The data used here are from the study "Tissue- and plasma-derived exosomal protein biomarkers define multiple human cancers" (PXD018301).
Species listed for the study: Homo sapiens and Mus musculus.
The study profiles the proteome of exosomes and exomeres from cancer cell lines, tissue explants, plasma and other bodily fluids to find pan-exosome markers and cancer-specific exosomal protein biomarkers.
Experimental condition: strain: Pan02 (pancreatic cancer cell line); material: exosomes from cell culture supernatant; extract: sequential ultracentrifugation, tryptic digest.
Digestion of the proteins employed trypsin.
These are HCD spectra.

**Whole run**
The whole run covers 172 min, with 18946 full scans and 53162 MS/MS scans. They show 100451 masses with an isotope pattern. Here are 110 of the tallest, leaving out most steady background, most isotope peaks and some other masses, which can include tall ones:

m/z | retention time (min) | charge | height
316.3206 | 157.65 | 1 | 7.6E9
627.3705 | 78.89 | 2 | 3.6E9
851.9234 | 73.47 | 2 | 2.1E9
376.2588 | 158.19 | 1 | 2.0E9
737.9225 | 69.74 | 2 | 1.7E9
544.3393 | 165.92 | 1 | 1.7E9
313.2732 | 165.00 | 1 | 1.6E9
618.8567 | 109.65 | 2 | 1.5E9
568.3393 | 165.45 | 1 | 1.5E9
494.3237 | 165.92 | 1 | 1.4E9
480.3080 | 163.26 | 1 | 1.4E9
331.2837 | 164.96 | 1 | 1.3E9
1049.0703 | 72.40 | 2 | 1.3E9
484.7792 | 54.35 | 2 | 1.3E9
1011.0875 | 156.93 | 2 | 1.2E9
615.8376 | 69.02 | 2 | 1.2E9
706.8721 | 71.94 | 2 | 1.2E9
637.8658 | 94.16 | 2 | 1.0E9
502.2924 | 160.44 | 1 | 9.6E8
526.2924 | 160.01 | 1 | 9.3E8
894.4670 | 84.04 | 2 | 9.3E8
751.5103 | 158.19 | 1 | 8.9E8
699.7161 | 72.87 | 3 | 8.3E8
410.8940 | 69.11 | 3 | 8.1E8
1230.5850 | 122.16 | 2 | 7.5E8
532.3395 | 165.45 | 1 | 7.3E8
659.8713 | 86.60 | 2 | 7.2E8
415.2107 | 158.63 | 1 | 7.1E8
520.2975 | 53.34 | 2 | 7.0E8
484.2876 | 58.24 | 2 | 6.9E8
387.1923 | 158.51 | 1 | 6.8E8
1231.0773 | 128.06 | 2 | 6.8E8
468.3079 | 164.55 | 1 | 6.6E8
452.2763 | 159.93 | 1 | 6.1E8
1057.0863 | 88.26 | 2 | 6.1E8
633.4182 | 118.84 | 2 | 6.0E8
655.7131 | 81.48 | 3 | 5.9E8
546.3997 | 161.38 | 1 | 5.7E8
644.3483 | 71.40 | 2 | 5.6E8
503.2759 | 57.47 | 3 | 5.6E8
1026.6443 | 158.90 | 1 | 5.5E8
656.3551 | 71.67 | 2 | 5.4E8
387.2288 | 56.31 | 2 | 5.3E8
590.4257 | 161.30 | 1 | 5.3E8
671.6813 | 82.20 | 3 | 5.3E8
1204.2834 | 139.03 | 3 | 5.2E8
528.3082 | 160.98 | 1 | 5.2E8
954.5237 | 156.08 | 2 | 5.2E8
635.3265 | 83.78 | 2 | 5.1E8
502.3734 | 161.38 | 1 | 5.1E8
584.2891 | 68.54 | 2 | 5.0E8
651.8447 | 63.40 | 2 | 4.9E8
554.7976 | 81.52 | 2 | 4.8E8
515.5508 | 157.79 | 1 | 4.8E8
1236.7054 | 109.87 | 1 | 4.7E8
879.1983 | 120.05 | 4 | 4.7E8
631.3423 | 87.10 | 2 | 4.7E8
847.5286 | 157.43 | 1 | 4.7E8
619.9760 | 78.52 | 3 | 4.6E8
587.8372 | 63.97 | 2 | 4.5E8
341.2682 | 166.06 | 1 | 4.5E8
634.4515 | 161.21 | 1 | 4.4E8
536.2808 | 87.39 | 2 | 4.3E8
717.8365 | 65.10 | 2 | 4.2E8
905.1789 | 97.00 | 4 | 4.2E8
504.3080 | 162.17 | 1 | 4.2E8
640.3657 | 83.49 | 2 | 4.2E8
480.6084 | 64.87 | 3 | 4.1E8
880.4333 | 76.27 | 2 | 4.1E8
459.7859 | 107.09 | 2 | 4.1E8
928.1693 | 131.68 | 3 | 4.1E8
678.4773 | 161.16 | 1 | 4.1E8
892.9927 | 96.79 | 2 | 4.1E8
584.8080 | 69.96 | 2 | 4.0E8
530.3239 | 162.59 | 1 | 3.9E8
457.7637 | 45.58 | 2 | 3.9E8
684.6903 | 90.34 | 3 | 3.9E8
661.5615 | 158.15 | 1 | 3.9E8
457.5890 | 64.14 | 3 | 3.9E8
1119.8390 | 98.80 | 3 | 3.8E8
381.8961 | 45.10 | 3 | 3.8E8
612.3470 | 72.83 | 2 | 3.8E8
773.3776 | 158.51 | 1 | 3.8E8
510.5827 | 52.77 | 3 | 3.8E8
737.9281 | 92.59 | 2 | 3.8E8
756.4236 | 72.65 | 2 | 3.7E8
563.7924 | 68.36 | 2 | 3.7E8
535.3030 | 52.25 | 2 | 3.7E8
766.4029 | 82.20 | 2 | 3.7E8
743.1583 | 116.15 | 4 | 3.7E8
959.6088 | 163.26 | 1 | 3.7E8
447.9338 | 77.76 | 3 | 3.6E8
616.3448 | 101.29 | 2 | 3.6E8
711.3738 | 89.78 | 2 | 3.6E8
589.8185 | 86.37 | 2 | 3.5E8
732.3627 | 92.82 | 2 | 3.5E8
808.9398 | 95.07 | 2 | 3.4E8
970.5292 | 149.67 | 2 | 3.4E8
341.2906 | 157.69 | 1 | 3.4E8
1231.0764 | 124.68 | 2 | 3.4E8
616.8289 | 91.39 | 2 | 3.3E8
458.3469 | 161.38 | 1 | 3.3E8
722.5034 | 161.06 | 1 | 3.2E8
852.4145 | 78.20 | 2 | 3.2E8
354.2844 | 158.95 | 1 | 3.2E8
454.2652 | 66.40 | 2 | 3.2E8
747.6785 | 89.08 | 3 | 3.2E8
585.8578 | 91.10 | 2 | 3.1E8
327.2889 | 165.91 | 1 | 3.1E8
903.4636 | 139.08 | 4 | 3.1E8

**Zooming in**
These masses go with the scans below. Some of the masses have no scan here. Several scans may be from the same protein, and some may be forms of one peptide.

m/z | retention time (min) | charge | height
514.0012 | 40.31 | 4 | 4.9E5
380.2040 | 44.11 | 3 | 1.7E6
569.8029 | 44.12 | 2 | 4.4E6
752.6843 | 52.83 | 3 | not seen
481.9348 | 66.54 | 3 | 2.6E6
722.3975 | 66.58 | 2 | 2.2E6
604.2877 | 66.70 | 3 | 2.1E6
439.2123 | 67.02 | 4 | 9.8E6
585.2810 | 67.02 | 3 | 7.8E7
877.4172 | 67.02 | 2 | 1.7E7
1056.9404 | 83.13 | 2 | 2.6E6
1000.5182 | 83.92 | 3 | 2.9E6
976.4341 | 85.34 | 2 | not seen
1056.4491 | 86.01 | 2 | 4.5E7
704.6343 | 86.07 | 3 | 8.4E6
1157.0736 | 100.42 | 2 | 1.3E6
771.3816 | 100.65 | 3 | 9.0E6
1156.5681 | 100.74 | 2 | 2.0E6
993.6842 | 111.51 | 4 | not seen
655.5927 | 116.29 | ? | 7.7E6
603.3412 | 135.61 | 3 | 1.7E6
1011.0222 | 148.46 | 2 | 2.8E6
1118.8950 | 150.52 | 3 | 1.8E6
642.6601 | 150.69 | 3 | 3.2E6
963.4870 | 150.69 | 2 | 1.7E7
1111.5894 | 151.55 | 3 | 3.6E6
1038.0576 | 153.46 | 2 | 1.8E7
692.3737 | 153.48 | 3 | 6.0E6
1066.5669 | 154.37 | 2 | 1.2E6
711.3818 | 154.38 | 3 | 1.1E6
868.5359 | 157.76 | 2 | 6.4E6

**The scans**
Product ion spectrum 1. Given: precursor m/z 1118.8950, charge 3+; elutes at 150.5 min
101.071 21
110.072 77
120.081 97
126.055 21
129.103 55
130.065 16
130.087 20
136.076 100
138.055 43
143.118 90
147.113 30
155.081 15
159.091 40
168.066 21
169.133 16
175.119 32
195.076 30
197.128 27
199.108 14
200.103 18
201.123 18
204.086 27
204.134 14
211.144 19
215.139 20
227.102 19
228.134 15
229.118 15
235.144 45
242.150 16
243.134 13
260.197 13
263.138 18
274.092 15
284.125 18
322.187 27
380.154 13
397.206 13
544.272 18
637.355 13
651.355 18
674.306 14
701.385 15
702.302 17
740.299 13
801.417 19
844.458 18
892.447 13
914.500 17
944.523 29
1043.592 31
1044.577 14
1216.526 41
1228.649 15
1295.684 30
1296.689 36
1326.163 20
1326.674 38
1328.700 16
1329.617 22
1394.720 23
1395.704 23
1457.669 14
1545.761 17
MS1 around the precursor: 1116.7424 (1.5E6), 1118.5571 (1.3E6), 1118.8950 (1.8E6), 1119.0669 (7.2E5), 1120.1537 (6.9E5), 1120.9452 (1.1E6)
Assignment: YVGNMHGNEVLGRELLLQLSEFLC(+57.02)EEFR with an M+2 precursor - moderate; or YVGNMHGN(+0.98)EVLGRELLLQLSEFLC(+57.02)EEFR with an M+1 precursor - very low
The 1 Da shift has two readings: isotope or deamidation.
From: Carboxypeptidase N catalytic chain (Cpn1, Q9JJN5)
Annotated peaks (first sequence):
| m/z | ion |
|---|---|
| 101.071 | imm. Q |
| 110.072 | imm. H |
| 120.081 | imm. F |
| 136.076 | imm. Y |
| 175.119 | y1 |
| 235.144 | a2 |
| 263.138 | b2 |
| 322.187 | y2 |
| 674.306 | a6 |
| 702.302 | b6 |
| 740.299 | y5 |
| 1216.526 | y9 |
| 1326.163 | y22++ |
| 1326.674 | y22++ iso1 |
| 1329.617 | y10 |
| 1394.720 | y23++ |
| 1457.669 | y11 |
| 1545.761 | y26++ |

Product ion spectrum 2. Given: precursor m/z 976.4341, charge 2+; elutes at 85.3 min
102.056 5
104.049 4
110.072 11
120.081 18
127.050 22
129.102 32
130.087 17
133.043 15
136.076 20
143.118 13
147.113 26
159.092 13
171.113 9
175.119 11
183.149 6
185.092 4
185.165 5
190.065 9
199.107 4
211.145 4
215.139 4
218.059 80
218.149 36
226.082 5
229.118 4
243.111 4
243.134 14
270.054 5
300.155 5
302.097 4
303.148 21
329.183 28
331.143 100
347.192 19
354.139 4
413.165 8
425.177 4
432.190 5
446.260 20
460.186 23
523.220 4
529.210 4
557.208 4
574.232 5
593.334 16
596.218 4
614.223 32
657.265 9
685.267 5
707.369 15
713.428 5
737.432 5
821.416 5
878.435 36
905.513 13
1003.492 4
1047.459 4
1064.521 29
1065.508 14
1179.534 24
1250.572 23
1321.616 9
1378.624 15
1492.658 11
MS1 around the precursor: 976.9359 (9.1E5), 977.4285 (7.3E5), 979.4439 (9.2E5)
Assignment: C(+57.02)GLENGAADWGNNFVEAK - very high
From: Tetraspanin-8 (Tspan8, Q8R3G9)
Annotated peaks:
| m/z | ion |
|---|---|
| 102.056 | imm. E |
| 120.081 | imm. F |
| 129.102 | y1-H2O |
| 130.087 | y1-NH3 |
| 133.043 | a1 |
| 143.118 | GL-CO internal |
| 147.113 | y1 |
| 159.092 | imm. W |
| 171.113 | GL internal |
| 190.065 | a2 |
| 215.139 | LE-CO internal |
| 218.059 | b2 |
| 218.149 | y2 |
| 229.118 | VE internal |
| 243.111 | NGA internal |
| 243.134 | LE internal |
| 300.155 | GLE internal |
| 303.148 | a3 |
| 329.183 | y3-H2O |
| 331.143 | b3 |
| 347.192 | y3 |
| 432.190 | a4 |
| 446.260 | y4 |
| 460.186 | b4 |
| 557.208 | b5-NH3 |
| 574.232 | b5 |
| 593.334 | y5 |
| 614.223 | b6-NH3 |
| 685.267 | b7-NH3 |
| 707.369 | y6 |
| 821.416 | y7 |
| 878.435 | y8 |
| 1064.521 | y9 |
| 1179.534 | y10 |
| 1250.572 | y11 |
| 1321.616 | y12 |
| 1378.624 | y13 |

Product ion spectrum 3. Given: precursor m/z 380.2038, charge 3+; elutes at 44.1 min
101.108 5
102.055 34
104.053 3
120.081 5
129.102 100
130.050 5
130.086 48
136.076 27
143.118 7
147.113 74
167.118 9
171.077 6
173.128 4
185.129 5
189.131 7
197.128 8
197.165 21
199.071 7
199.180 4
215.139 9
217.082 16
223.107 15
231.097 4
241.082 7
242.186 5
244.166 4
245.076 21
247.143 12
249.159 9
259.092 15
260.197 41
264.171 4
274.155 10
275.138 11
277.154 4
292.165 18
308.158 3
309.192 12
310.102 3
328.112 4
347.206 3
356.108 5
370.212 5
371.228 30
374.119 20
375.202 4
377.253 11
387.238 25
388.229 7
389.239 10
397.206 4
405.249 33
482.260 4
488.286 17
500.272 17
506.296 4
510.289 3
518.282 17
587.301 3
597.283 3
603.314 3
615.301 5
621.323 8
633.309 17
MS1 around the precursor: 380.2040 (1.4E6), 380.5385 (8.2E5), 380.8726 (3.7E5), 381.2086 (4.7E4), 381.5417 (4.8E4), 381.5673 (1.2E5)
Assignment: KLYTDLEEK - high; or KLYTDELEK - very low
The order of two neighbouring residues is in doubt.
From: Thyroid hormone receptor interactor 11 (Trip11, B2RY51)
Annotated peaks (first sequence):
| m/z | ion |
|---|---|
| 101.108 | a1 |
| 102.055 | imm. E |
| 129.102 | y1-H2O |
| 130.086 | y1-NH3 |
| 136.076 | imm. Y |
| 147.113 | y1 |
| 242.186 | b2 |
| 377.253 | a3 |
| 387.238 | b3-H2O |
| 405.249 | b3 |
| 488.286 | b4-H2O |
| 500.272 | y4-H2O |
| 506.296 | b4 |
| 518.282 | y4 |
| 603.314 | b5-H2O |
| 615.301 | y5-H2O |
| 621.323 | b5 |
| 633.309 | y5 |

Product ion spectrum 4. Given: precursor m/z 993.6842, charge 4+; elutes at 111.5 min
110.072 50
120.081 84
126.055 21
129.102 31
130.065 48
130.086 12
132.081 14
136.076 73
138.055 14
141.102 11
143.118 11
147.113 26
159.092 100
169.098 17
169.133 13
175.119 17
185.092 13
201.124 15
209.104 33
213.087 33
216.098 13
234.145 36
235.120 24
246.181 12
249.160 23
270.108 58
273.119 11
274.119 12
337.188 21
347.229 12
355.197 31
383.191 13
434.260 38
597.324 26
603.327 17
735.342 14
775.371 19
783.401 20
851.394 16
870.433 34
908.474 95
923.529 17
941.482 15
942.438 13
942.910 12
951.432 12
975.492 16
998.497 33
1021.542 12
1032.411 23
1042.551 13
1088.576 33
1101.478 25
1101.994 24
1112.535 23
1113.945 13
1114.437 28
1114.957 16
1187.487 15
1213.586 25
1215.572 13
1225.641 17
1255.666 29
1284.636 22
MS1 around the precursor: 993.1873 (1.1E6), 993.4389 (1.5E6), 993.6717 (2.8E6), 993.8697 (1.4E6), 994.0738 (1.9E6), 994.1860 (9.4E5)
Assignment: VYSYAHGWM(+15.99)HQGWNC(+57.02)GDYFPDGITNGASWYSLSK with an M+1 precursor - moderate
From: Carboxypeptidase N catalytic chain (Cpn1, Q9JJN5), if the peptide is right
Annotated peaks:
| m/z | ion |
|---|---|
| 110.072 | imm. H |
| 120.081 | imm. F |
| 129.102 | y1-H2O |
| 130.086 | y1-NH3 |
| 136.076 | imm. Y |
| 147.113 | y1 |
| 159.092 | imm. W |
| 216.098 | GAS internal |
| 234.145 | y2 |
| 270.108 | PDG internal |
| 273.119 | TNG internal |
| 347.229 | y3 |
| 383.191 | PDGI internal |
| 434.260 | y4 |
| 597.324 | y5 |
| 783.401 | y6 |
| 870.433 | y7 |
| 941.482 | y8 |
| 998.497 | y9 |
| 1112.535 | y10 |
| 1213.586 | y11 |

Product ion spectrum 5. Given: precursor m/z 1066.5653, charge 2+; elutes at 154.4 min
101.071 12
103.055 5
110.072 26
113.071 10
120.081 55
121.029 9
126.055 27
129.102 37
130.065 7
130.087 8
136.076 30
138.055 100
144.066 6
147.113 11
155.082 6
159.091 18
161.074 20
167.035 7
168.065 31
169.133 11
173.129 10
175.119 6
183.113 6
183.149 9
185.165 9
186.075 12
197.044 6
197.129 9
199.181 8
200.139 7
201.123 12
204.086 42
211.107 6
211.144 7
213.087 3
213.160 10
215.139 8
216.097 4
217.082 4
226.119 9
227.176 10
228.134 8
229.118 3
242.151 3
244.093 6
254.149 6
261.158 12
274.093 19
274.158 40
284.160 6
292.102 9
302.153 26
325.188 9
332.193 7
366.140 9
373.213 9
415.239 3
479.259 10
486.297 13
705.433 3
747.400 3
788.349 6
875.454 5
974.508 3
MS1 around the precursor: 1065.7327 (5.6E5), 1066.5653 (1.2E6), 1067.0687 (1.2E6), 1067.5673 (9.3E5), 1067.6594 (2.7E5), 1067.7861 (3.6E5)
Assignment: (+57.02)-MLLEDELQDAVLLLFANK - very low
From: ADP-ribosylation factor 4 (Arf4, P61750), if the peptide is right
Annotated peaks:
| m/z | ion |
|---|---|
| 101.071 | imm. Q |
| 120.081 | imm. F |
| 129.102 | y1-H2O |
| 130.087 | y1-NH3 |
| 147.113 | y1 |
| 161.074 | a1 |
| 261.158 | y2 |
| 274.158 | a2 |
| 302.153 | b2 |
| 332.193 | y3 |
| 415.239 | b3 |
| 479.259 | y4 |
| 486.297 | y9-NH3++ |
| 705.433 | y6 |
| 788.349 | b6 |

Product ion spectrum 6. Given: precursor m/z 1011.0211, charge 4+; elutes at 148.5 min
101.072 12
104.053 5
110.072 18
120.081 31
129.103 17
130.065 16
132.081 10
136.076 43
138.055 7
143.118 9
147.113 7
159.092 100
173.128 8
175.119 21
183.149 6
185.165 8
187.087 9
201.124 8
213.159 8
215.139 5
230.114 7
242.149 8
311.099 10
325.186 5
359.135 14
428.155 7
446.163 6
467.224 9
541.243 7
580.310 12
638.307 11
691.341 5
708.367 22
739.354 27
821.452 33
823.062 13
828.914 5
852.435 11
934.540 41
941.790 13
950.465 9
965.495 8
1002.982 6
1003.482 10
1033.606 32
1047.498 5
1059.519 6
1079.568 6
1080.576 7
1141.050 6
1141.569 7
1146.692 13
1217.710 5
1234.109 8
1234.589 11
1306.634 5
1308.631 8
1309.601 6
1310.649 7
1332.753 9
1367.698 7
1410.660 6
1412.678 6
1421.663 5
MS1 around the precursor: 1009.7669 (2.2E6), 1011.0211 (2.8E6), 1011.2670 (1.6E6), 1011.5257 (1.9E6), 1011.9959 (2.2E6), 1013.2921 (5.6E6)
Assignment: TFRNWMNSLGVNPHVNHLYADLQDALVILQLYER with an M+1 precursor - moderate
From: Plastin-3 (Pls3, Q99K51), if the peptide is right
Annotated peaks:
| m/z | ion |
|---|---|
| 101.072 | imm. Q |
| 104.053 | imm. M |
| 110.072 | imm. H |
| 120.081 | imm. F |
| 136.076 | imm. Y |
| 159.092 | imm. W |
| 173.128 | SL-CO internal |
| 175.119 | y1 |
| 185.165 | LV-CO internal |
| 201.124 | SL internal |
| 213.159 | LV internal |
| 242.149 | LQ internal |
| 467.224 | y3 |
| 580.310 | y4 |
| 691.341 | y5-NH3 |
| 708.367 | y5 |
| 821.452 | y6 |
| 823.062 | b21+++ |
| 934.540 | y7 |
| 941.790 | b24+++ |
| 1002.982 | b17++ |
| 1003.482 | b17++ iso1 |
| 1033.606 | y8 |
| 1059.519 | b18++ |
| 1141.050 | b19++ |
| 1146.692 | y9 |
| 1217.710 | y10 |
| 1306.634 | b11 |
| 1332.753 | y11 |

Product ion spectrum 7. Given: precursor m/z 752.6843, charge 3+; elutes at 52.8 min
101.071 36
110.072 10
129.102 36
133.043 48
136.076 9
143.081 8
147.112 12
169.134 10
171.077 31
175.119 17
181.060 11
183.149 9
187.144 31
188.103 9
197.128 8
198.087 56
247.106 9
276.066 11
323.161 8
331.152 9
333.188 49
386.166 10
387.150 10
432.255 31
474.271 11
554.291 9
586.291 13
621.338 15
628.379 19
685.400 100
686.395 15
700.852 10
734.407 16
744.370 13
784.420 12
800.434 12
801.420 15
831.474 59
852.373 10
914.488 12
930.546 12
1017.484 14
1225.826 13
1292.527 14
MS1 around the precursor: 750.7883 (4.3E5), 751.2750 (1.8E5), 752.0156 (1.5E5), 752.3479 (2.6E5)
Assignment: none found

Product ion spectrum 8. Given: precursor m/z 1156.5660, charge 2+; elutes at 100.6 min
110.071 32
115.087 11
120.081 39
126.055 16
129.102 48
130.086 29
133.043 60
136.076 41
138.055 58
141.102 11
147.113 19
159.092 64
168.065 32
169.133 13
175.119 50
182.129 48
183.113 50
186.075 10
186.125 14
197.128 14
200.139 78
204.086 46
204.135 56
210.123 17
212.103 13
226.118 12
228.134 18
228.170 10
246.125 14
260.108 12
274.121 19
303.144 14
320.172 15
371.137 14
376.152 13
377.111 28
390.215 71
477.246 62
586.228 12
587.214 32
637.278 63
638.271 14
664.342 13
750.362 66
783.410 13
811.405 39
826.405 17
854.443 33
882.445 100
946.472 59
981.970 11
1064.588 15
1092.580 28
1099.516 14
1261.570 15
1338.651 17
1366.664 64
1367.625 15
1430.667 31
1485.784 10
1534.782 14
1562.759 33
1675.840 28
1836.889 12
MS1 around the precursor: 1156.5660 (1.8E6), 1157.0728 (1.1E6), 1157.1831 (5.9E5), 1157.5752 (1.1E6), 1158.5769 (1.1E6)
Assignment: YRSVSAFAPIC(+57.02)NPVLC(+57.02)SWGK - very high
From: S-formylglutathione hydrolase (Esd, Q9R0P3)
Annotated peaks:
| m/z | ion |
|---|---|
| 120.081 | imm. F |
| 129.102 | y1-H2O |
| 130.086 | y1-NH3 |
| 133.043 | imm. C(cam) |
| 136.076 | imm. Y |
| 147.113 | y1 |
| 159.092 | imm. W |
| 169.133 | PV-CO internal |
| 186.125 | y2-H2O |
| 197.128 | PV internal |
| 204.135 | y2 |
| 212.103 | NP internal |
| 246.125 | IC(+57.02)-CO internal |
| 274.121 | IC(+57.02) internal |
| 303.144 | b2-NH3 |
| 320.172 | b2 |
| 390.215 | y3 |
| 477.246 | y4 |
| 637.278 | y5 |
| 664.342 | b6 |
| 750.362 | y6 |
| 783.410 | a7 |
| 811.405 | b7 |
| 882.445 | b8 |
| 946.472 | y8 |
| 1064.588 | a10 |
| 1092.580 | b10 |
| 1366.664 | b12 |
| 1430.667 | y12 |
| 1534.782 | a14 |
| 1562.759 | b14 |
| 1675.840 | b15 |

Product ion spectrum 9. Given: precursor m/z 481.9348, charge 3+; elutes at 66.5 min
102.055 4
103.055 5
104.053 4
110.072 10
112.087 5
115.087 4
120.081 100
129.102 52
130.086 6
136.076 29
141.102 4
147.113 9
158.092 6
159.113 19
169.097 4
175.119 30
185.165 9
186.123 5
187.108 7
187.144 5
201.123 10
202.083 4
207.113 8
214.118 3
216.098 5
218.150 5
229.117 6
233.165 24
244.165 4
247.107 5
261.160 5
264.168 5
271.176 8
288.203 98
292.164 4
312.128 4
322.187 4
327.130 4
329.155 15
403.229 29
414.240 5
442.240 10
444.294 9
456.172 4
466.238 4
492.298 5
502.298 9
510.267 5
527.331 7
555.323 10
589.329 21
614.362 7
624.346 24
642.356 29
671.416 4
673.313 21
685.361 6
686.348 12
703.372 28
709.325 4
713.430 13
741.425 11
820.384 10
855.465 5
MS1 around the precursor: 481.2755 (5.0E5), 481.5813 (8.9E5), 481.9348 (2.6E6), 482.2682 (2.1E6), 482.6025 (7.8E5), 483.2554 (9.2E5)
Assignment: GDRIISVNSVDLR - very high
From: Disks large homolog 1 (Dlg1, Q811D0)
Annotated peaks:
| m/z | ion |
|---|---|
| 112.087 | imm. R-NH3 |
| 158.092 | y1-NH3 |
| 159.113 | SV-CO internal |
| 169.097 | SV-H2O internal |
| 175.119 | y1 |
| 186.123 | VN-CO internal |
| 187.108 | SV internal |
| 201.123 | IS internal |
| 202.083 | NS internal |
| 214.118 | VN internal |
| 229.117 | DL internal |
| 271.176 | y2-NH3 |
| 288.203 | y2 |
| 312.128 | b3-NH3 |
| 329.155 | b3 |
| 403.229 | y3 |
| 442.240 | b4 |
| 502.298 | y4 |
| 527.331 | a5 |
| 555.323 | b5 |
| 589.329 | y5 |
| 614.362 | a6 |
| 624.346 | b6-H2O |
| 642.356 | b6 |
| 685.361 | y6-H2O |
| 686.348 | y6-NH3 |
| 703.372 | y6 |
| 713.430 | a7 |
| 741.425 | b7 |
| 855.465 | b8 |

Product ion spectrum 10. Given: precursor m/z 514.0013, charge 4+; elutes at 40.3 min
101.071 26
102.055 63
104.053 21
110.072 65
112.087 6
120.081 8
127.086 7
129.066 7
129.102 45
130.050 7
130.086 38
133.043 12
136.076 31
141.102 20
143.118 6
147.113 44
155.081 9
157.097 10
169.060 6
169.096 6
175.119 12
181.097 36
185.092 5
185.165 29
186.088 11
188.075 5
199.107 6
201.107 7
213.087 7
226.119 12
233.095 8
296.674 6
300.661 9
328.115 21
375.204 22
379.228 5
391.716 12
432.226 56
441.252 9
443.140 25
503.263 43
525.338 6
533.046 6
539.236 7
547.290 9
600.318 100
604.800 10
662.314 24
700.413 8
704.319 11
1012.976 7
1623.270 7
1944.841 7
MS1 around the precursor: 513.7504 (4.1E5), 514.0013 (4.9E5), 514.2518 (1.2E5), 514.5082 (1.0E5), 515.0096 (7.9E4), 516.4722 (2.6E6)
Assignment: RKRPDEVPDDDEPAGPMK with an M+1 precursor - very high
From: Neuroplastin (Nptn, P97300)
Annotated peaks:
| m/z | ion |
|---|---|
| 101.071 | AG-CO internal |
| 102.055 | imm. E |
| 104.053 | imm. M |
| 112.087 | imm. R-NH3 |
| 127.086 | GP-CO internal |
| 129.066 | AG internal |
| 129.102 | y1-H2O |
| 130.086 | y1-NH3 |
| 141.102 | PA-CO internal |
| 147.113 | y1 |
| 155.081 | GP internal |
| 169.096 | PA internal |
| 185.092 | PD-CO internal |
| 213.087 | PD internal |
| 226.119 | PAG internal |
| 300.661 | y6++ |
| 328.115 | PDD internal |
| 375.204 | y3 |
| 391.716 | b6++ |
| 432.226 | y4 |
| 441.252 | b7++ |
| 443.140 | PDDD internal |
| 503.263 | y5 |
| 547.290 | b9++ |
| 600.318 | y6 |
| 604.800 | b10++ |
| 662.314 | b11++ |

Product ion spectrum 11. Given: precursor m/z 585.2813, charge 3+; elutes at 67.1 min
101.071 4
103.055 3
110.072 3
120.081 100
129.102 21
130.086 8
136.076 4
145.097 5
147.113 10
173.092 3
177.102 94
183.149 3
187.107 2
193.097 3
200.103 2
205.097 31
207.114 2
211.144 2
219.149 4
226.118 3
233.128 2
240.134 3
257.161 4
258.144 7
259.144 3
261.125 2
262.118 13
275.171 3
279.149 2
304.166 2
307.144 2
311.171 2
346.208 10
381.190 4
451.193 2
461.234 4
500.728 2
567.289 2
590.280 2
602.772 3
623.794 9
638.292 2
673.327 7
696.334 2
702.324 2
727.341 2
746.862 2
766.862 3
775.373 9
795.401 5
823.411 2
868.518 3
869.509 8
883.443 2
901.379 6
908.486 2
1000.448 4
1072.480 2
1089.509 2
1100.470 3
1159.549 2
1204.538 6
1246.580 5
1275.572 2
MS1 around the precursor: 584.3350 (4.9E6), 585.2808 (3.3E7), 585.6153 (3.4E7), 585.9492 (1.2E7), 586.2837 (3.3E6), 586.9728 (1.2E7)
Assignment: GFGFVSFERHEDAQK - very high
From: Polyadenylate-binding protein 1 (Pabpc1, P29341) (or a close relative)
Annotated peaks:
| m/z | ion |
|---|---|
| 101.071 | imm. Q |
| 110.072 | imm. H |
| 120.081 | imm. F |
| 129.102 | y1-H2O |
| 130.086 | y1-NH3 |
| 147.113 | y1 |
| 177.102 | a2 |
| 187.107 | VS internal |
| 200.103 | AQ internal |
| 205.097 | b2 |
| 257.161 | y2-H2O |
| 258.144 | y2-NH3 |
| 262.118 | b3 |
| 275.171 | y2 |
| 304.166 | GFV internal |
| 346.208 | y3 |
| 461.234 | y4 |
| 590.280 | y5 |
| 623.794 | y10++ |
| 638.292 | b11-H2O++ |
| 673.327 | y11++ |
| 727.341 | y6 |
| 746.862 | y12++ |
| 766.862 | y13-NH3++ |
| 775.373 | y13++ |
| 883.443 | y7 |
| 1159.549 | y9 |
| 1246.580 | y10 |

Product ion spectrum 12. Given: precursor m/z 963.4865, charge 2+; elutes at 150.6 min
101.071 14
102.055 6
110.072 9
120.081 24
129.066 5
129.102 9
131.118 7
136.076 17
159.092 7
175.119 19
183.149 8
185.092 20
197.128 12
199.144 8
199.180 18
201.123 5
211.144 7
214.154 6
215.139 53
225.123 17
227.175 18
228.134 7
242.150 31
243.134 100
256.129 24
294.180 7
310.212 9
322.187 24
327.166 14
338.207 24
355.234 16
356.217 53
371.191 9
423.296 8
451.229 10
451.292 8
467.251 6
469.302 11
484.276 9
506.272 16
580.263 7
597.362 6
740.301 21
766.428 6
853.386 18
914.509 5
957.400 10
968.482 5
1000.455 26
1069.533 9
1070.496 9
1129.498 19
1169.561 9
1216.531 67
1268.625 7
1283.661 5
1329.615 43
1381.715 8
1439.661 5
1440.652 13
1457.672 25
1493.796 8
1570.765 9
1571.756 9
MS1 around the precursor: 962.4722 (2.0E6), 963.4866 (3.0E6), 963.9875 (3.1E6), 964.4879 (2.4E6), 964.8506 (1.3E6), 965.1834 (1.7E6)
Assignment: ELLLQLSEFLC(+57.02)EEFR - very high
From: Carboxypeptidase N catalytic chain (Cpn1, Q9JJN5)
Annotated peaks:
| m/z | ion |
|---|---|
| 101.071 | imm. Q |
| 102.055 | a1 |
| 120.081 | imm. F |
| 175.119 | y1 |
| 199.180 | LL-CO internal |
| 201.123 | LS internal |
| 214.154 | LQ-CO internal |
| 215.139 | a2 |
| 225.123 | b2-H2O |
| 227.175 | LL internal |
| 242.150 | LQ internal |
| 243.134 | b2 |
| 322.187 | y2 |
| 338.207 | b3-H2O |
| 355.234 | LLQ internal |
| 356.217 | b3 |
| 451.229 | y3 |
| 451.292 | b4-H2O |
| 469.302 | b4 |
| 597.362 | b5 |
| 740.301 | y5 |
| 853.386 | y6 |
| 1000.455 | y7 |
| 1129.498 | y8 |
| 1216.531 | y9 |
| 1329.615 | y10 |
| 1439.661 | y11-H2O |
| 1440.652 | y11-NH3 |
| 1457.672 | y11 |
| 1570.765 | y12 |
| 1571.756 | y12 iso1 |

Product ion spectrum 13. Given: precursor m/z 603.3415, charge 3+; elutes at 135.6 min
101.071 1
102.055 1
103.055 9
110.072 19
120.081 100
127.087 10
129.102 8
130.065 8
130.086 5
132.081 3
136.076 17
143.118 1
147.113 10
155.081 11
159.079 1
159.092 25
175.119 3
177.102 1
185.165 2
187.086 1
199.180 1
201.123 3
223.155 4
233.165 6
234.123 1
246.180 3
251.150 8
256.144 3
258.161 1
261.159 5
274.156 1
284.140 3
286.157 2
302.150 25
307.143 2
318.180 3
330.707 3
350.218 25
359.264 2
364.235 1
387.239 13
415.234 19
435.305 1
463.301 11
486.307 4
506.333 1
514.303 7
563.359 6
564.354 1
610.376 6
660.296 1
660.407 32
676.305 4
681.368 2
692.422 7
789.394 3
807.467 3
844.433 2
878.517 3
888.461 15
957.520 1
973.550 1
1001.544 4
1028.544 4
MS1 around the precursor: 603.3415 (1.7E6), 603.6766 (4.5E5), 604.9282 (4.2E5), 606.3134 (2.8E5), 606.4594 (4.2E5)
Assignment: VLHIFYDLFPGFLVK - very high
From: Proprotein convertase subtilisin/kexin type 9 (Pcsk9, Q80W65)
Annotated peaks:
| m/z | ion |
|---|---|
| 110.072 | imm. H |
| 120.081 | imm. F |
| 127.087 | PG-CO internal |
| 129.102 | y1-H2O |
| 130.086 | y1-NH3 |
| 136.076 | imm. Y |
| 147.113 | y1 |
| 155.081 | PG internal |
| 185.165 | a2 |
| 223.155 | LH-CO internal |
| 233.165 | IF-CO internal |
| 246.180 | y2 |
| 251.150 | LH internal |
| 261.159 | IF internal |
| 302.150 | FPG internal |
| 318.180 | GFL internal |
| 330.707 | y6++ |
| 350.218 | b3 |
| 359.264 | y3 |
| 364.235 | LHI internal |
| 415.234 | LFPG internal |
| 435.305 | a4 |
| 463.301 | b4 |
| 506.333 | y4 |
| 514.303 | PGFLV internal |
| 563.359 | y5 |
| 610.376 | b5 |
| 660.407 | y6 |
| 888.461 | b7 |
| 973.550 | a8 |
| 1001.544 | b8 |

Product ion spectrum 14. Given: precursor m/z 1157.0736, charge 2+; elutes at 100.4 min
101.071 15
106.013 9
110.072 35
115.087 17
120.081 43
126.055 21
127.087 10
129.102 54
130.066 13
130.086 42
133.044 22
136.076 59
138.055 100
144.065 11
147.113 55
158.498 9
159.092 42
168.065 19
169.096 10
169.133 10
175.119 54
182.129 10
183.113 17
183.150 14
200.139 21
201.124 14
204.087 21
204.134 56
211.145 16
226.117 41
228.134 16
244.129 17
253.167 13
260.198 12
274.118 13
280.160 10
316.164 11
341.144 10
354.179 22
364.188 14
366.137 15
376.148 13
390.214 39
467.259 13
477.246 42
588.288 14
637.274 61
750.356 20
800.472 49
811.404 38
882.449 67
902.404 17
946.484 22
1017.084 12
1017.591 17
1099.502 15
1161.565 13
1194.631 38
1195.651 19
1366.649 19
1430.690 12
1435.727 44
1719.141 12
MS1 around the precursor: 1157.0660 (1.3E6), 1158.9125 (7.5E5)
Assignment: YRSVSAFAPIC(+57.02)NPVLC(+57.02)SWGK with an M+1 precursor - high
From: S-formylglutathione hydrolase (Esd, Q9R0P3)
Annotated peaks:
| m/z | ion |
|---|---|
| 120.081 | imm. F |
| 129.102 | y1-H2O |
| 130.086 | y1-NH3 |
| 133.044 | imm. C(cam) |
| 136.076 | imm. Y |
| 147.113 | y1 |
| 159.092 | imm. W |
| 204.134 | y2 |
| 316.164 | FAP internal |
| 390.214 | y3 |
| 477.246 | y4 |
| 637.274 | y5 |
| 750.356 | y6 |
| 811.404 | b7 |
| 882.449 | b8 |
| 946.484 | y8 |
| 1366.649 | b12 |
| 1430.690 | y12 |

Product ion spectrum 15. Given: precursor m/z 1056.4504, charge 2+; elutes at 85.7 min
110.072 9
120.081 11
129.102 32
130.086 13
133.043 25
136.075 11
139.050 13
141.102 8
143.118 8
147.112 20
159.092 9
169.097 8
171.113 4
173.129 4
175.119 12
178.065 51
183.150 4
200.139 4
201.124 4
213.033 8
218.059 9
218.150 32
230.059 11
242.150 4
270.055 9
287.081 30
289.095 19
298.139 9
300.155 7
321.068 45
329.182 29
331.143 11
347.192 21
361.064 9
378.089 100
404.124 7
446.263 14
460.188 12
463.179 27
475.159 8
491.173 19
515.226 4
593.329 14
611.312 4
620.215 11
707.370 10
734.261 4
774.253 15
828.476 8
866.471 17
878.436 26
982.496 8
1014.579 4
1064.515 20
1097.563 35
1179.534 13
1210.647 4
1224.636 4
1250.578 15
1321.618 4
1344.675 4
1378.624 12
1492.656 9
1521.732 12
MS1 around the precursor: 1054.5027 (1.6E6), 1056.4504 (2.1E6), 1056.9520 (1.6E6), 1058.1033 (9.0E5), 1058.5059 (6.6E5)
Against scan 2, the neutral mass is about 160.03 Da heavier. Shared peaks include that scan's y4, y5, y6, y8, y9, y10, y11 and y12. Shifted by that mass: that scan's b2 to 378.089 (b3 here), b3 to 491.173 (b4 here), b4 to 620.215 (b5 here), b5 to 734.261 (b6 here).
Assignment: C(+57.02)C(+57.02)GLENGAADWGNNFVEAK - very high
From: Tetraspanin-8 (Tspan8, Q8R3G9)
Annotated peaks:
| m/z | ion |
|---|---|
| 120.081 | imm. F |
| 129.102 | y1-H2O |
| 130.086 | y1-NH3 |
| 133.043 | a1 |
| 143.118 | GL-CO internal |
| 147.112 | y1 |
| 159.092 | imm. W |
| 171.113 | GL internal |
| 200.139 | y2-H2O |
| 201.124 | y2-NH3 |
| 218.059 | C(+57.02)G internal |
| 218.150 | y2 |
| 300.155 | GLE internal |
| 321.068 | b2 |
| 329.182 | y3-H2O |
| 331.143 | C(+57.02)GL internal |
| 347.192 | y3 |
| 378.089 | b3 |
| 446.263 | y4 |
| 460.188 | C(+57.02)GLE internal |
| 463.179 | a4 |
| 491.173 | b4 |
| 593.329 | y5 |
| 620.215 | b5 |
| 707.370 | y6 |
| 734.261 | b6 |
| 774.253 | b7-NH3 |
| 878.436 | y8 |
| 1064.515 | y9 |
| 1179.534 | y10 |
| 1250.578 | y11 |
| 1321.618 | y12 |

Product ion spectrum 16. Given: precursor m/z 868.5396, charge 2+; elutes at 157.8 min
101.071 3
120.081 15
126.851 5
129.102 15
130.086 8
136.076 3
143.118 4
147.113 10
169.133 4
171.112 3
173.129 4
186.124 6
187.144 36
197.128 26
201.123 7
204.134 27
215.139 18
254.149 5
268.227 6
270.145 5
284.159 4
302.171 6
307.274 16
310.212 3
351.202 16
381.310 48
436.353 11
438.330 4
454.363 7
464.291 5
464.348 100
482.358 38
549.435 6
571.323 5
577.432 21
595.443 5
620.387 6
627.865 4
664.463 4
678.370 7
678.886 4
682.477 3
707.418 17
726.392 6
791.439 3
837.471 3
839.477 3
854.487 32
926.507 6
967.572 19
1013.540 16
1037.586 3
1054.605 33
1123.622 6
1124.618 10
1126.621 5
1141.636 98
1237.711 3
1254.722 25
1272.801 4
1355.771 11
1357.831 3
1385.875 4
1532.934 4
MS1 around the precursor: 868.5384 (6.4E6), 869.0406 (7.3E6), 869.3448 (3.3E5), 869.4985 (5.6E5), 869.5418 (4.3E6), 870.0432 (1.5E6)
Assignment: (+210.20)-GLTISSLFSRLFGK - high
From: ADP-ribosylation factor 4 (Arf4, P61750)
Annotated peaks:
| m/z | ion |
|---|---|
| 120.081 | imm. F |
| 129.102 | y1-H2O |
| 130.086 | y1-NH3 |
| 147.113 | y1 |
| 173.129 | IS-CO internal |
| 186.124 | y2-H2O |
| 187.144 | LT-CO internal |
| 197.128 | LT-H2O internal |
| 201.123 | IS internal |
| 204.134 | y2 |
| 215.139 | LT internal |
| 268.227 | b1 |
| 284.159 | TIS-H2O internal |
| 302.171 | TIS internal |
| 351.202 | y3 |
| 381.310 | b2 |
| 454.363 | a3 |
| 464.291 | y4 |
| 464.348 | b3-H2O |
| 482.358 | b3 |
| 571.323 | y10++ |
| 577.432 | b4-H2O |
| 595.443 | b4 |
| 620.387 | y5 |
| 627.865 | y11++ |
| 664.463 | b5-H2O |
| 682.477 | b5 |
| 707.418 | y6 |
| 854.487 | y7 |
| 967.572 | y8 |
| 1037.586 | y9-NH3 |
| 1054.605 | y9 |
| 1123.622 | y10-H2O |
| 1124.618 | y10-NH3 |
| 1141.636 | y10 |
| 1254.722 | y11 |
| 1272.801 | b10 |
| 1355.771 | y12 |
| 1385.875 | b11 |
| 1532.934 | b12 |

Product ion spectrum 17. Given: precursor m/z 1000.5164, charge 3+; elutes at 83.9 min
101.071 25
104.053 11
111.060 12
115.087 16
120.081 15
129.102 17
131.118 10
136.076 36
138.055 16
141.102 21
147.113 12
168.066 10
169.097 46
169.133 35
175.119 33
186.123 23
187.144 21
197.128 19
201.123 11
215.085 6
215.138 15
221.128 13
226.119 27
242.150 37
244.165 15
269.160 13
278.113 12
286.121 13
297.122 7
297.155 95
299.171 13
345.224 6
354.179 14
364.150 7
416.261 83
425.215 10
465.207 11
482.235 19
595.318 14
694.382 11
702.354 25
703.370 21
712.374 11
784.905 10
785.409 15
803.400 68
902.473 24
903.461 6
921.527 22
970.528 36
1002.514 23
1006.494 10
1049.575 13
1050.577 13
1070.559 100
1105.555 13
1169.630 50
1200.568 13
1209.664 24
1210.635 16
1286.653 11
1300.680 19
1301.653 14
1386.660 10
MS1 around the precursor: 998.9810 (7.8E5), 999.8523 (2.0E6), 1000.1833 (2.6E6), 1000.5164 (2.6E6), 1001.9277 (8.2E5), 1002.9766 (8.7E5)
Assignment: QAGPQRNPGPGDLFIPVC(+57.02)LQTGEYVRK with an M+2 precursor - low
From: Thyroglobulin (Tg, O08710), if the peptide is right
Annotated peaks:
| m/z | ion |
|---|---|
| 101.071 | a1 |
| 120.081 | imm. F |
| 129.102 | y1-H2O |
| 136.076 | imm. Y |
| 147.113 | y1 |
| 354.179 | b4 |
| 425.215 | b8++ |
| 465.207 | b5-NH3 |
| 482.235 | b5 |
| 694.382 | y5 |

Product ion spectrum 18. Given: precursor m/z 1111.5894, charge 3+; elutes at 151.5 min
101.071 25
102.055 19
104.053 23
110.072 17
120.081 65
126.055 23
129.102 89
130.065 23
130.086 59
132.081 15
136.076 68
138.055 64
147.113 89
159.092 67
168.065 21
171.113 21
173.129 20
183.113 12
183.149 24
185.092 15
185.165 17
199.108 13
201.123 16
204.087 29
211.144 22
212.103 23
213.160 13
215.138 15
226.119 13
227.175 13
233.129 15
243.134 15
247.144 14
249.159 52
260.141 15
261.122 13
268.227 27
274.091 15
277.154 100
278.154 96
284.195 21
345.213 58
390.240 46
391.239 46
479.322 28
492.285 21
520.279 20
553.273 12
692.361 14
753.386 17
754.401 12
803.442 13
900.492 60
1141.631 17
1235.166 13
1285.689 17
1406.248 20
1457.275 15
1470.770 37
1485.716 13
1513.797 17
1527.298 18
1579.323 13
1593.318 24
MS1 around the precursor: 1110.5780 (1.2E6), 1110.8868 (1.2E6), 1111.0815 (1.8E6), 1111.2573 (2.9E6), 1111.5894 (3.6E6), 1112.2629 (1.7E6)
Assignment: IGLFADIELSRNEALAALLRDGETLEELMK with an M+2 precursor - low
From: Plastin-3 (Pls3, Q99K51), if the peptide is right
Annotated peaks:
| m/z | ion |
|---|---|
| 102.055 | imm. E |
| 104.053 | imm. M |
| 120.081 | imm. F |
| 129.102 | y1-H2O |
| 130.086 | y1-NH3 |
| 147.113 | y1 |
| 171.113 | b2 |
| 260.141 | y2-H2O |
| 261.122 | y2-NH3 |
| 278.154 | y2 |
| 284.195 | b3 |
| 391.239 | y3 |
| 520.279 | y4 |
| 1141.631 | b21++ |
| 1406.248 | b26++ |
| 1470.770 | b27++ |
| 1527.298 | b28++ |

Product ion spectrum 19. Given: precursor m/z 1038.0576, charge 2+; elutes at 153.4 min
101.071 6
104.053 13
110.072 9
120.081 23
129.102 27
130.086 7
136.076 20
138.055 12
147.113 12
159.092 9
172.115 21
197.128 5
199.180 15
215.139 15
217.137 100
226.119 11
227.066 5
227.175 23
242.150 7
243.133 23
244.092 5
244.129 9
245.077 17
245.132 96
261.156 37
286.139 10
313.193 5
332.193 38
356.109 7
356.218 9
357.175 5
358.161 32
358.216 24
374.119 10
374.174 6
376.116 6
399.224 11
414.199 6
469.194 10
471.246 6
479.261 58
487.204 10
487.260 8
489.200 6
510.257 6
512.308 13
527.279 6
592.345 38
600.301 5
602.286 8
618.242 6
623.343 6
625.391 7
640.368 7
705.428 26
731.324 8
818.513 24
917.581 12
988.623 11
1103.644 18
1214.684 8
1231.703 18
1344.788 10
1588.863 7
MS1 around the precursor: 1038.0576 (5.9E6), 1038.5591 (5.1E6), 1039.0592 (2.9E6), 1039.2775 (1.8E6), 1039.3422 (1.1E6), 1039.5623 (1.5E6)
Assignment: MLLEDELQDAVLLLFANK - very high
From: ADP-ribosylation factor 4 (Arf4, P61750)
Annotated peaks:
| m/z | ion |
|---|---|
| 101.071 | imm. Q |
| 104.053 | imm. M |
| 120.081 | imm. F |
| 129.102 | y1-H2O |
| 130.086 | y1-NH3 |
| 147.113 | y1 |
| 199.180 | LL-CO internal |
| 215.139 | LE-CO internal |
| 217.137 | a2 |
| 227.066 | ED-H2O internal |
| 227.175 | LL internal |
| 242.150 | LQ internal |
| 243.133 | LE internal |
| 244.092 | QD internal |
| 244.129 | y2-NH3 |
| 245.077 | ED internal |
| 245.132 | b2 |
| 261.156 | y2 |
| 286.139 | DAV internal |
| 332.193 | y3 |
| 356.109 | EDE-H2O internal |
| 356.218 | LLE internal |
| 357.175 | LQD internal |
| 358.161 | LED internal |
| 358.216 | b3 |
| 374.119 | EDE internal |
| 399.224 | DAVL internal |
| 414.199 | QDAV internal |
| 471.246 | LLED internal |
| 479.261 | y4 |
| 487.204 | LEDE internal |
| 487.260 | b4 |
| 592.345 | y5 |
| 602.286 | b5 |
| 705.428 | y6 |
| 731.324 | b6 |
| 818.513 | y7 |
| 917.581 | y8 |
| 988.623 | y9 |
| 1103.644 | y10 |
| 1214.684 | y11-NH3 |
| 1231.703 | y11 |
| 1344.788 | y12 |
| 1588.863 | y14 |

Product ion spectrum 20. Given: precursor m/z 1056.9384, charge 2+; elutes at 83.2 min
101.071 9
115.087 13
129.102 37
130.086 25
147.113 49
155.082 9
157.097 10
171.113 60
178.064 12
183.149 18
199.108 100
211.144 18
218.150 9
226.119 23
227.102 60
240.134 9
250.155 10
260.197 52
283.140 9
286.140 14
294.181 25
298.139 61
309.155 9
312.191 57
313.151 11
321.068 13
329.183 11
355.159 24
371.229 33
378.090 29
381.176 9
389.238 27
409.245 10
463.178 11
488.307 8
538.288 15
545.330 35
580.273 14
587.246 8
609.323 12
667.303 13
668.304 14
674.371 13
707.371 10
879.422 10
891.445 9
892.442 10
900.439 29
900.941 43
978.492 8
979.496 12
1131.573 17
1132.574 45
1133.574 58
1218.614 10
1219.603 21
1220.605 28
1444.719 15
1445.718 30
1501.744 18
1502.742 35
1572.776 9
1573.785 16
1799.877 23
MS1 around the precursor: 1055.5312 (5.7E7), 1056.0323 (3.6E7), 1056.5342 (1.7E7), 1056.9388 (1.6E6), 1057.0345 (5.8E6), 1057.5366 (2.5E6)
Compared with scan 15, this peptide measures about 0.98 Da heavier. Recurring here: scan 15's b2, b3, y1, y2 and y6. Shifted by that mass: that scan's y8 to 879.422.
Assignment: C(+57.02)C(+57.02)GLENGAADWGN(+0.98)NFVEAK - low; or C(+57.02)C(+57.02)GLEN(+0.98)GAADWGNNFVEAK - very low
Positional isomers that this scan does not fully resolve.
From: Tetraspanin-8 (Tspan8, Q8R3G9), if the peptide is right
Annotated peaks (first sequence):
| m/z | ion |
|---|---|
| 129.102 | y1-H2O |
| 130.086 | y1-NH3 |
| 147.113 | y1 |
| 218.150 | y2 |
| 321.068 | b2 |
| 329.183 | y3-H2O |
| 378.090 | b3 |
| 707.371 | y6 |
| 879.422 | y8 |

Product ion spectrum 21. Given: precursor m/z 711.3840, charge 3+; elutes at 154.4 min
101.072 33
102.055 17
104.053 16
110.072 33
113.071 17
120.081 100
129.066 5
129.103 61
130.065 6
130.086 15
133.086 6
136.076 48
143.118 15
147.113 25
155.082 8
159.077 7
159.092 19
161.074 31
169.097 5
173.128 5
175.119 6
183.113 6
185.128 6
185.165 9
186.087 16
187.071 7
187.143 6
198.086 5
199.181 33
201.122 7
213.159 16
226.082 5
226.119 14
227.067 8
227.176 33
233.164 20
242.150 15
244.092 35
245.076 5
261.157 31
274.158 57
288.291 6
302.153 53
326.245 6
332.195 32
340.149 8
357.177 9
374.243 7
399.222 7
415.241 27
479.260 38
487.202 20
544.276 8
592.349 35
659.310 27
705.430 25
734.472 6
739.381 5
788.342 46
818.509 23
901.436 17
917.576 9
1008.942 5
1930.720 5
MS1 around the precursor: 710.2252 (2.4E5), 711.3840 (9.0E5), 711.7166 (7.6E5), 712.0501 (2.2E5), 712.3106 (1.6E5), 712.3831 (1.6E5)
Compared with scan 19, this peptide measures about 57.03 Da heavier. Recurring here: that scan's y1, y2, y3, y4, y5, y6, y7 and y8. Moved by the same mass: scan 19's b2 to 302.153, b3 to 415.241, b4 to 544.276, b5 to 659.310, b6 to 788.342.
Assignment: (+57.02)-MLLEDELQDAVLLLFANK - moderate
From: ADP-ribosylation factor 4 (Arf4, P61750), if the peptide is right
Annotated peaks:
| m/z | ion |
|---|---|
| 101.072 | imm. Q |
| 102.055 | imm. E |
| 104.053 | imm. M |
| 120.081 | imm. F |
| 129.103 | y1-H2O |
| 130.086 | y1-NH3 |
| 147.113 | y1 |
| 159.077 | DA-CO internal |
| 161.074 | a1 |
| 185.165 | VL-CO internal |
| 186.087 | AN internal |
| 187.071 | DA internal |
| 199.181 | LL-CO internal |
| 213.159 | VL internal |
| 227.067 | ED-H2O internal |
| 227.176 | LL internal |
| 242.150 | LQ internal |
| 244.092 | QD internal |
| 245.076 | ED internal |
| 261.157 | y2 |
| 274.158 | a2 |
| 302.153 | b2 |
| 326.245 | VLL internal |
| 332.195 | y3 |
| 357.177 | LQD internal |
| 374.243 | LLF internal |
| 399.222 | DAVL internal |
| 415.241 | b3 |
| 479.260 | y4 |
| 487.202 | LEDE internal |
| 544.276 | b4 |
| 592.349 | y5 |
| 659.310 | b5 |
| 705.430 | y6 |
| 788.342 | b6 |
| 818.509 | y7 |
| 901.436 | b7 |
| 917.576 | y8 |

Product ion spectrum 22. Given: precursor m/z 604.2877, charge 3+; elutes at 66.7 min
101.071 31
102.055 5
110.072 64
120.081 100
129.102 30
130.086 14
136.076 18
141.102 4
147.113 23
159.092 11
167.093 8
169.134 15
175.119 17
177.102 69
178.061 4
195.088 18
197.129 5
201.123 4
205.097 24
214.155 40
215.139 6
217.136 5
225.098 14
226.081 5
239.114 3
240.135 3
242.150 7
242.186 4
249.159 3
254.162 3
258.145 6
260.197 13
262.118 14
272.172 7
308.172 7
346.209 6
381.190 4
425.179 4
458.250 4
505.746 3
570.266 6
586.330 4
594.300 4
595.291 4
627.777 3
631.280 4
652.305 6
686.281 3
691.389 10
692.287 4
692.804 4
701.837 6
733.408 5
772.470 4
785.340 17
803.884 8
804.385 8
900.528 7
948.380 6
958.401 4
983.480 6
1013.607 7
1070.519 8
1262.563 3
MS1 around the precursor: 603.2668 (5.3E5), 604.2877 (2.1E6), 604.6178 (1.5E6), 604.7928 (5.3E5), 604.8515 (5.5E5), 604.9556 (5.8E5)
Assignment: GFGFVSFERH(+57.02)EDAQK - very low; or GFGFVSFE(+57.02)RHEDAQK - very low; or GFGFVSFERHE(+57.02)DAQK - very low; or GFGFVSFERHED(+57.02)AQK - very low
Positional isomers that this scan does not fully resolve.
From: Polyadenylate-binding protein 1 (Pabpc1, P29341) (or a close relative), if the peptide is right
Annotated peaks (first sequence):
| m/z | ion |
|---|---|
| 101.071 | imm. Q |
| 102.055 | imm. E |
| 110.072 | imm. H |
| 120.081 | imm. F |
| 129.102 | y1-H2O |
| 130.086 | y1-NH3 |
| 147.113 | y1 |
| 177.102 | a2 |
| 205.097 | b2 |
| 258.145 | y2-NH3 |
| 262.118 | b3 |
| 346.209 | y3 |
| 595.291 | b6 |
| 652.305 | y10++ |
| 701.837 | y11++ |
| 803.884 | y13++ |
| 804.385 | y13++ iso1 |

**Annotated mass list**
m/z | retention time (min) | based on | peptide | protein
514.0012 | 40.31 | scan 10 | RKRPDEVPDDDEPAGPMK with an M+1 precursor | Nptn
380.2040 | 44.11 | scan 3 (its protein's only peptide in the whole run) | KLYTDLEEK | Trip11 (rests on one peptide)
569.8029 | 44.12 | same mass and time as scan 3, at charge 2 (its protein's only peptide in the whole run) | KLYTDLEEK | Trip11 (rests on one peptide)
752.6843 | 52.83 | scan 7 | unassigned | -
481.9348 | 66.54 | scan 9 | GDRIISVNSVDLR | Dlg1
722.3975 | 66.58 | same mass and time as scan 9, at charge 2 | GDRIISVNSVDLR | Dlg1
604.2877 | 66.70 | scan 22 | GFGFVSFERH(+57.02)EDAQK (only a guess) | Pabpc1 (or a close relative), if the peptide is right
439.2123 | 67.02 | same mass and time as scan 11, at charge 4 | GFGFVSFERHEDAQK | Pabpc1 (or a close relative)
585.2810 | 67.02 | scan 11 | GFGFVSFERHEDAQK | Pabpc1 (or a close relative)
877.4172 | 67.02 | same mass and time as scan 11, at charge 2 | GFGFVSFERHEDAQK | Pabpc1 (or a close relative)
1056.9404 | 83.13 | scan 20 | C(+57.02)C(+57.02)GLENGAADWGN(+0.98)NFVEAK (uncertain) | Tspan8, if the peptide is right
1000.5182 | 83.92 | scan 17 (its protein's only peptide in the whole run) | QAGPQRNPGPGDLFIPVC(+57.02)LQTGEYVRK with an M+2 precursor (uncertain) | Tg, if the peptide is right (rests on one peptide)
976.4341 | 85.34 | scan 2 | C(+57.02)GLENGAADWGNNFVEAK | Tspan8
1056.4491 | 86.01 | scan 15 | C(+57.02)C(+57.02)GLENGAADWGNNFVEAK | Tspan8
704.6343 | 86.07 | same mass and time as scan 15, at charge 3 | C(+57.02)C(+57.02)GLENGAADWGNNFVEAK | Tspan8
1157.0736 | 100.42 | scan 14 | YRSVSAFAPIC(+57.02)NPVLC(+57.02)SWGK with an M+1 precursor | Esd
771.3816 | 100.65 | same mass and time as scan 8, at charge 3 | YRSVSAFAPIC(+57.02)NPVLC(+57.02)SWGK | Esd
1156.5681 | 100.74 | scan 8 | YRSVSAFAPIC(+57.02)NPVLC(+57.02)SWGK | Esd
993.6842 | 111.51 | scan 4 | VYSYAHGWM(+15.99)HQGWNC(+57.02)GDYFPDGITNGASWYSLSK with an M+1 precursor (uncertain) | Cpn1, if the peptide is right
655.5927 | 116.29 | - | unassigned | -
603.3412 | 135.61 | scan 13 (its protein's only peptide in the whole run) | VLHIFYDLFPGFLVK | Pcsk9 (rests on one peptide)
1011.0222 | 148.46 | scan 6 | TFRNWMNSLGVNPHVNHLYADLQDALVILQLYER with an M+1 precursor (uncertain) | Pls3, if the peptide is right
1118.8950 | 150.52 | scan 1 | YVGNMHGNEVLGRELLLQLSEFLC(+57.02)EEFR with an M+2 precursor (uncertain) | Cpn1
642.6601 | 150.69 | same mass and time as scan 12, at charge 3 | ELLLQLSEFLC(+57.02)EEFR | Cpn1
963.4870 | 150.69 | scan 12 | ELLLQLSEFLC(+57.02)EEFR | Cpn1
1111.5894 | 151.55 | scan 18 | IGLFADIELSRNEALAALLRDGETLEELMK with an M+2 precursor (uncertain) | Pls3, if the peptide is right
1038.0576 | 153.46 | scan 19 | MLLEDELQDAVLLLFANK | Arf4
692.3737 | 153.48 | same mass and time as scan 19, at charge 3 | MLLEDELQDAVLLLFANK | Arf4
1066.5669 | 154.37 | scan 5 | (+57.02)-MLLEDELQDAVLLLFANK (only a guess) | Arf4, if the peptide is right
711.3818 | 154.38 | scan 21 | (+57.02)-MLLEDELQDAVLLLFANK (uncertain) | Arf4, if the peptide is right
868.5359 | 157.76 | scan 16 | (+210.20)-GLTISSLFSRLFGK | Arf4

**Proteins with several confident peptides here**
- Scans 1 and 12: 2 peptides of Carboxypeptidase N catalytic chain (Cpn1, Q9JJN5). These scans cover residues 81-108 of its 457 residues. Scan 4 may belong here too.
- Scans 2 and 15: 2 peptides of Tetraspanin-8 (Tspan8, Q8R3G9). These scans cover residues 151-169 of its 235 residues. Scan 20 may belong here too.
- Scans 16 and 19: 2 peptides of ADP-ribosylation factor 4 (Arf4, P61750). These scans cover residues 2-15 and 110-127 of its 180 residues. Scans 5 and 21 may belong here too.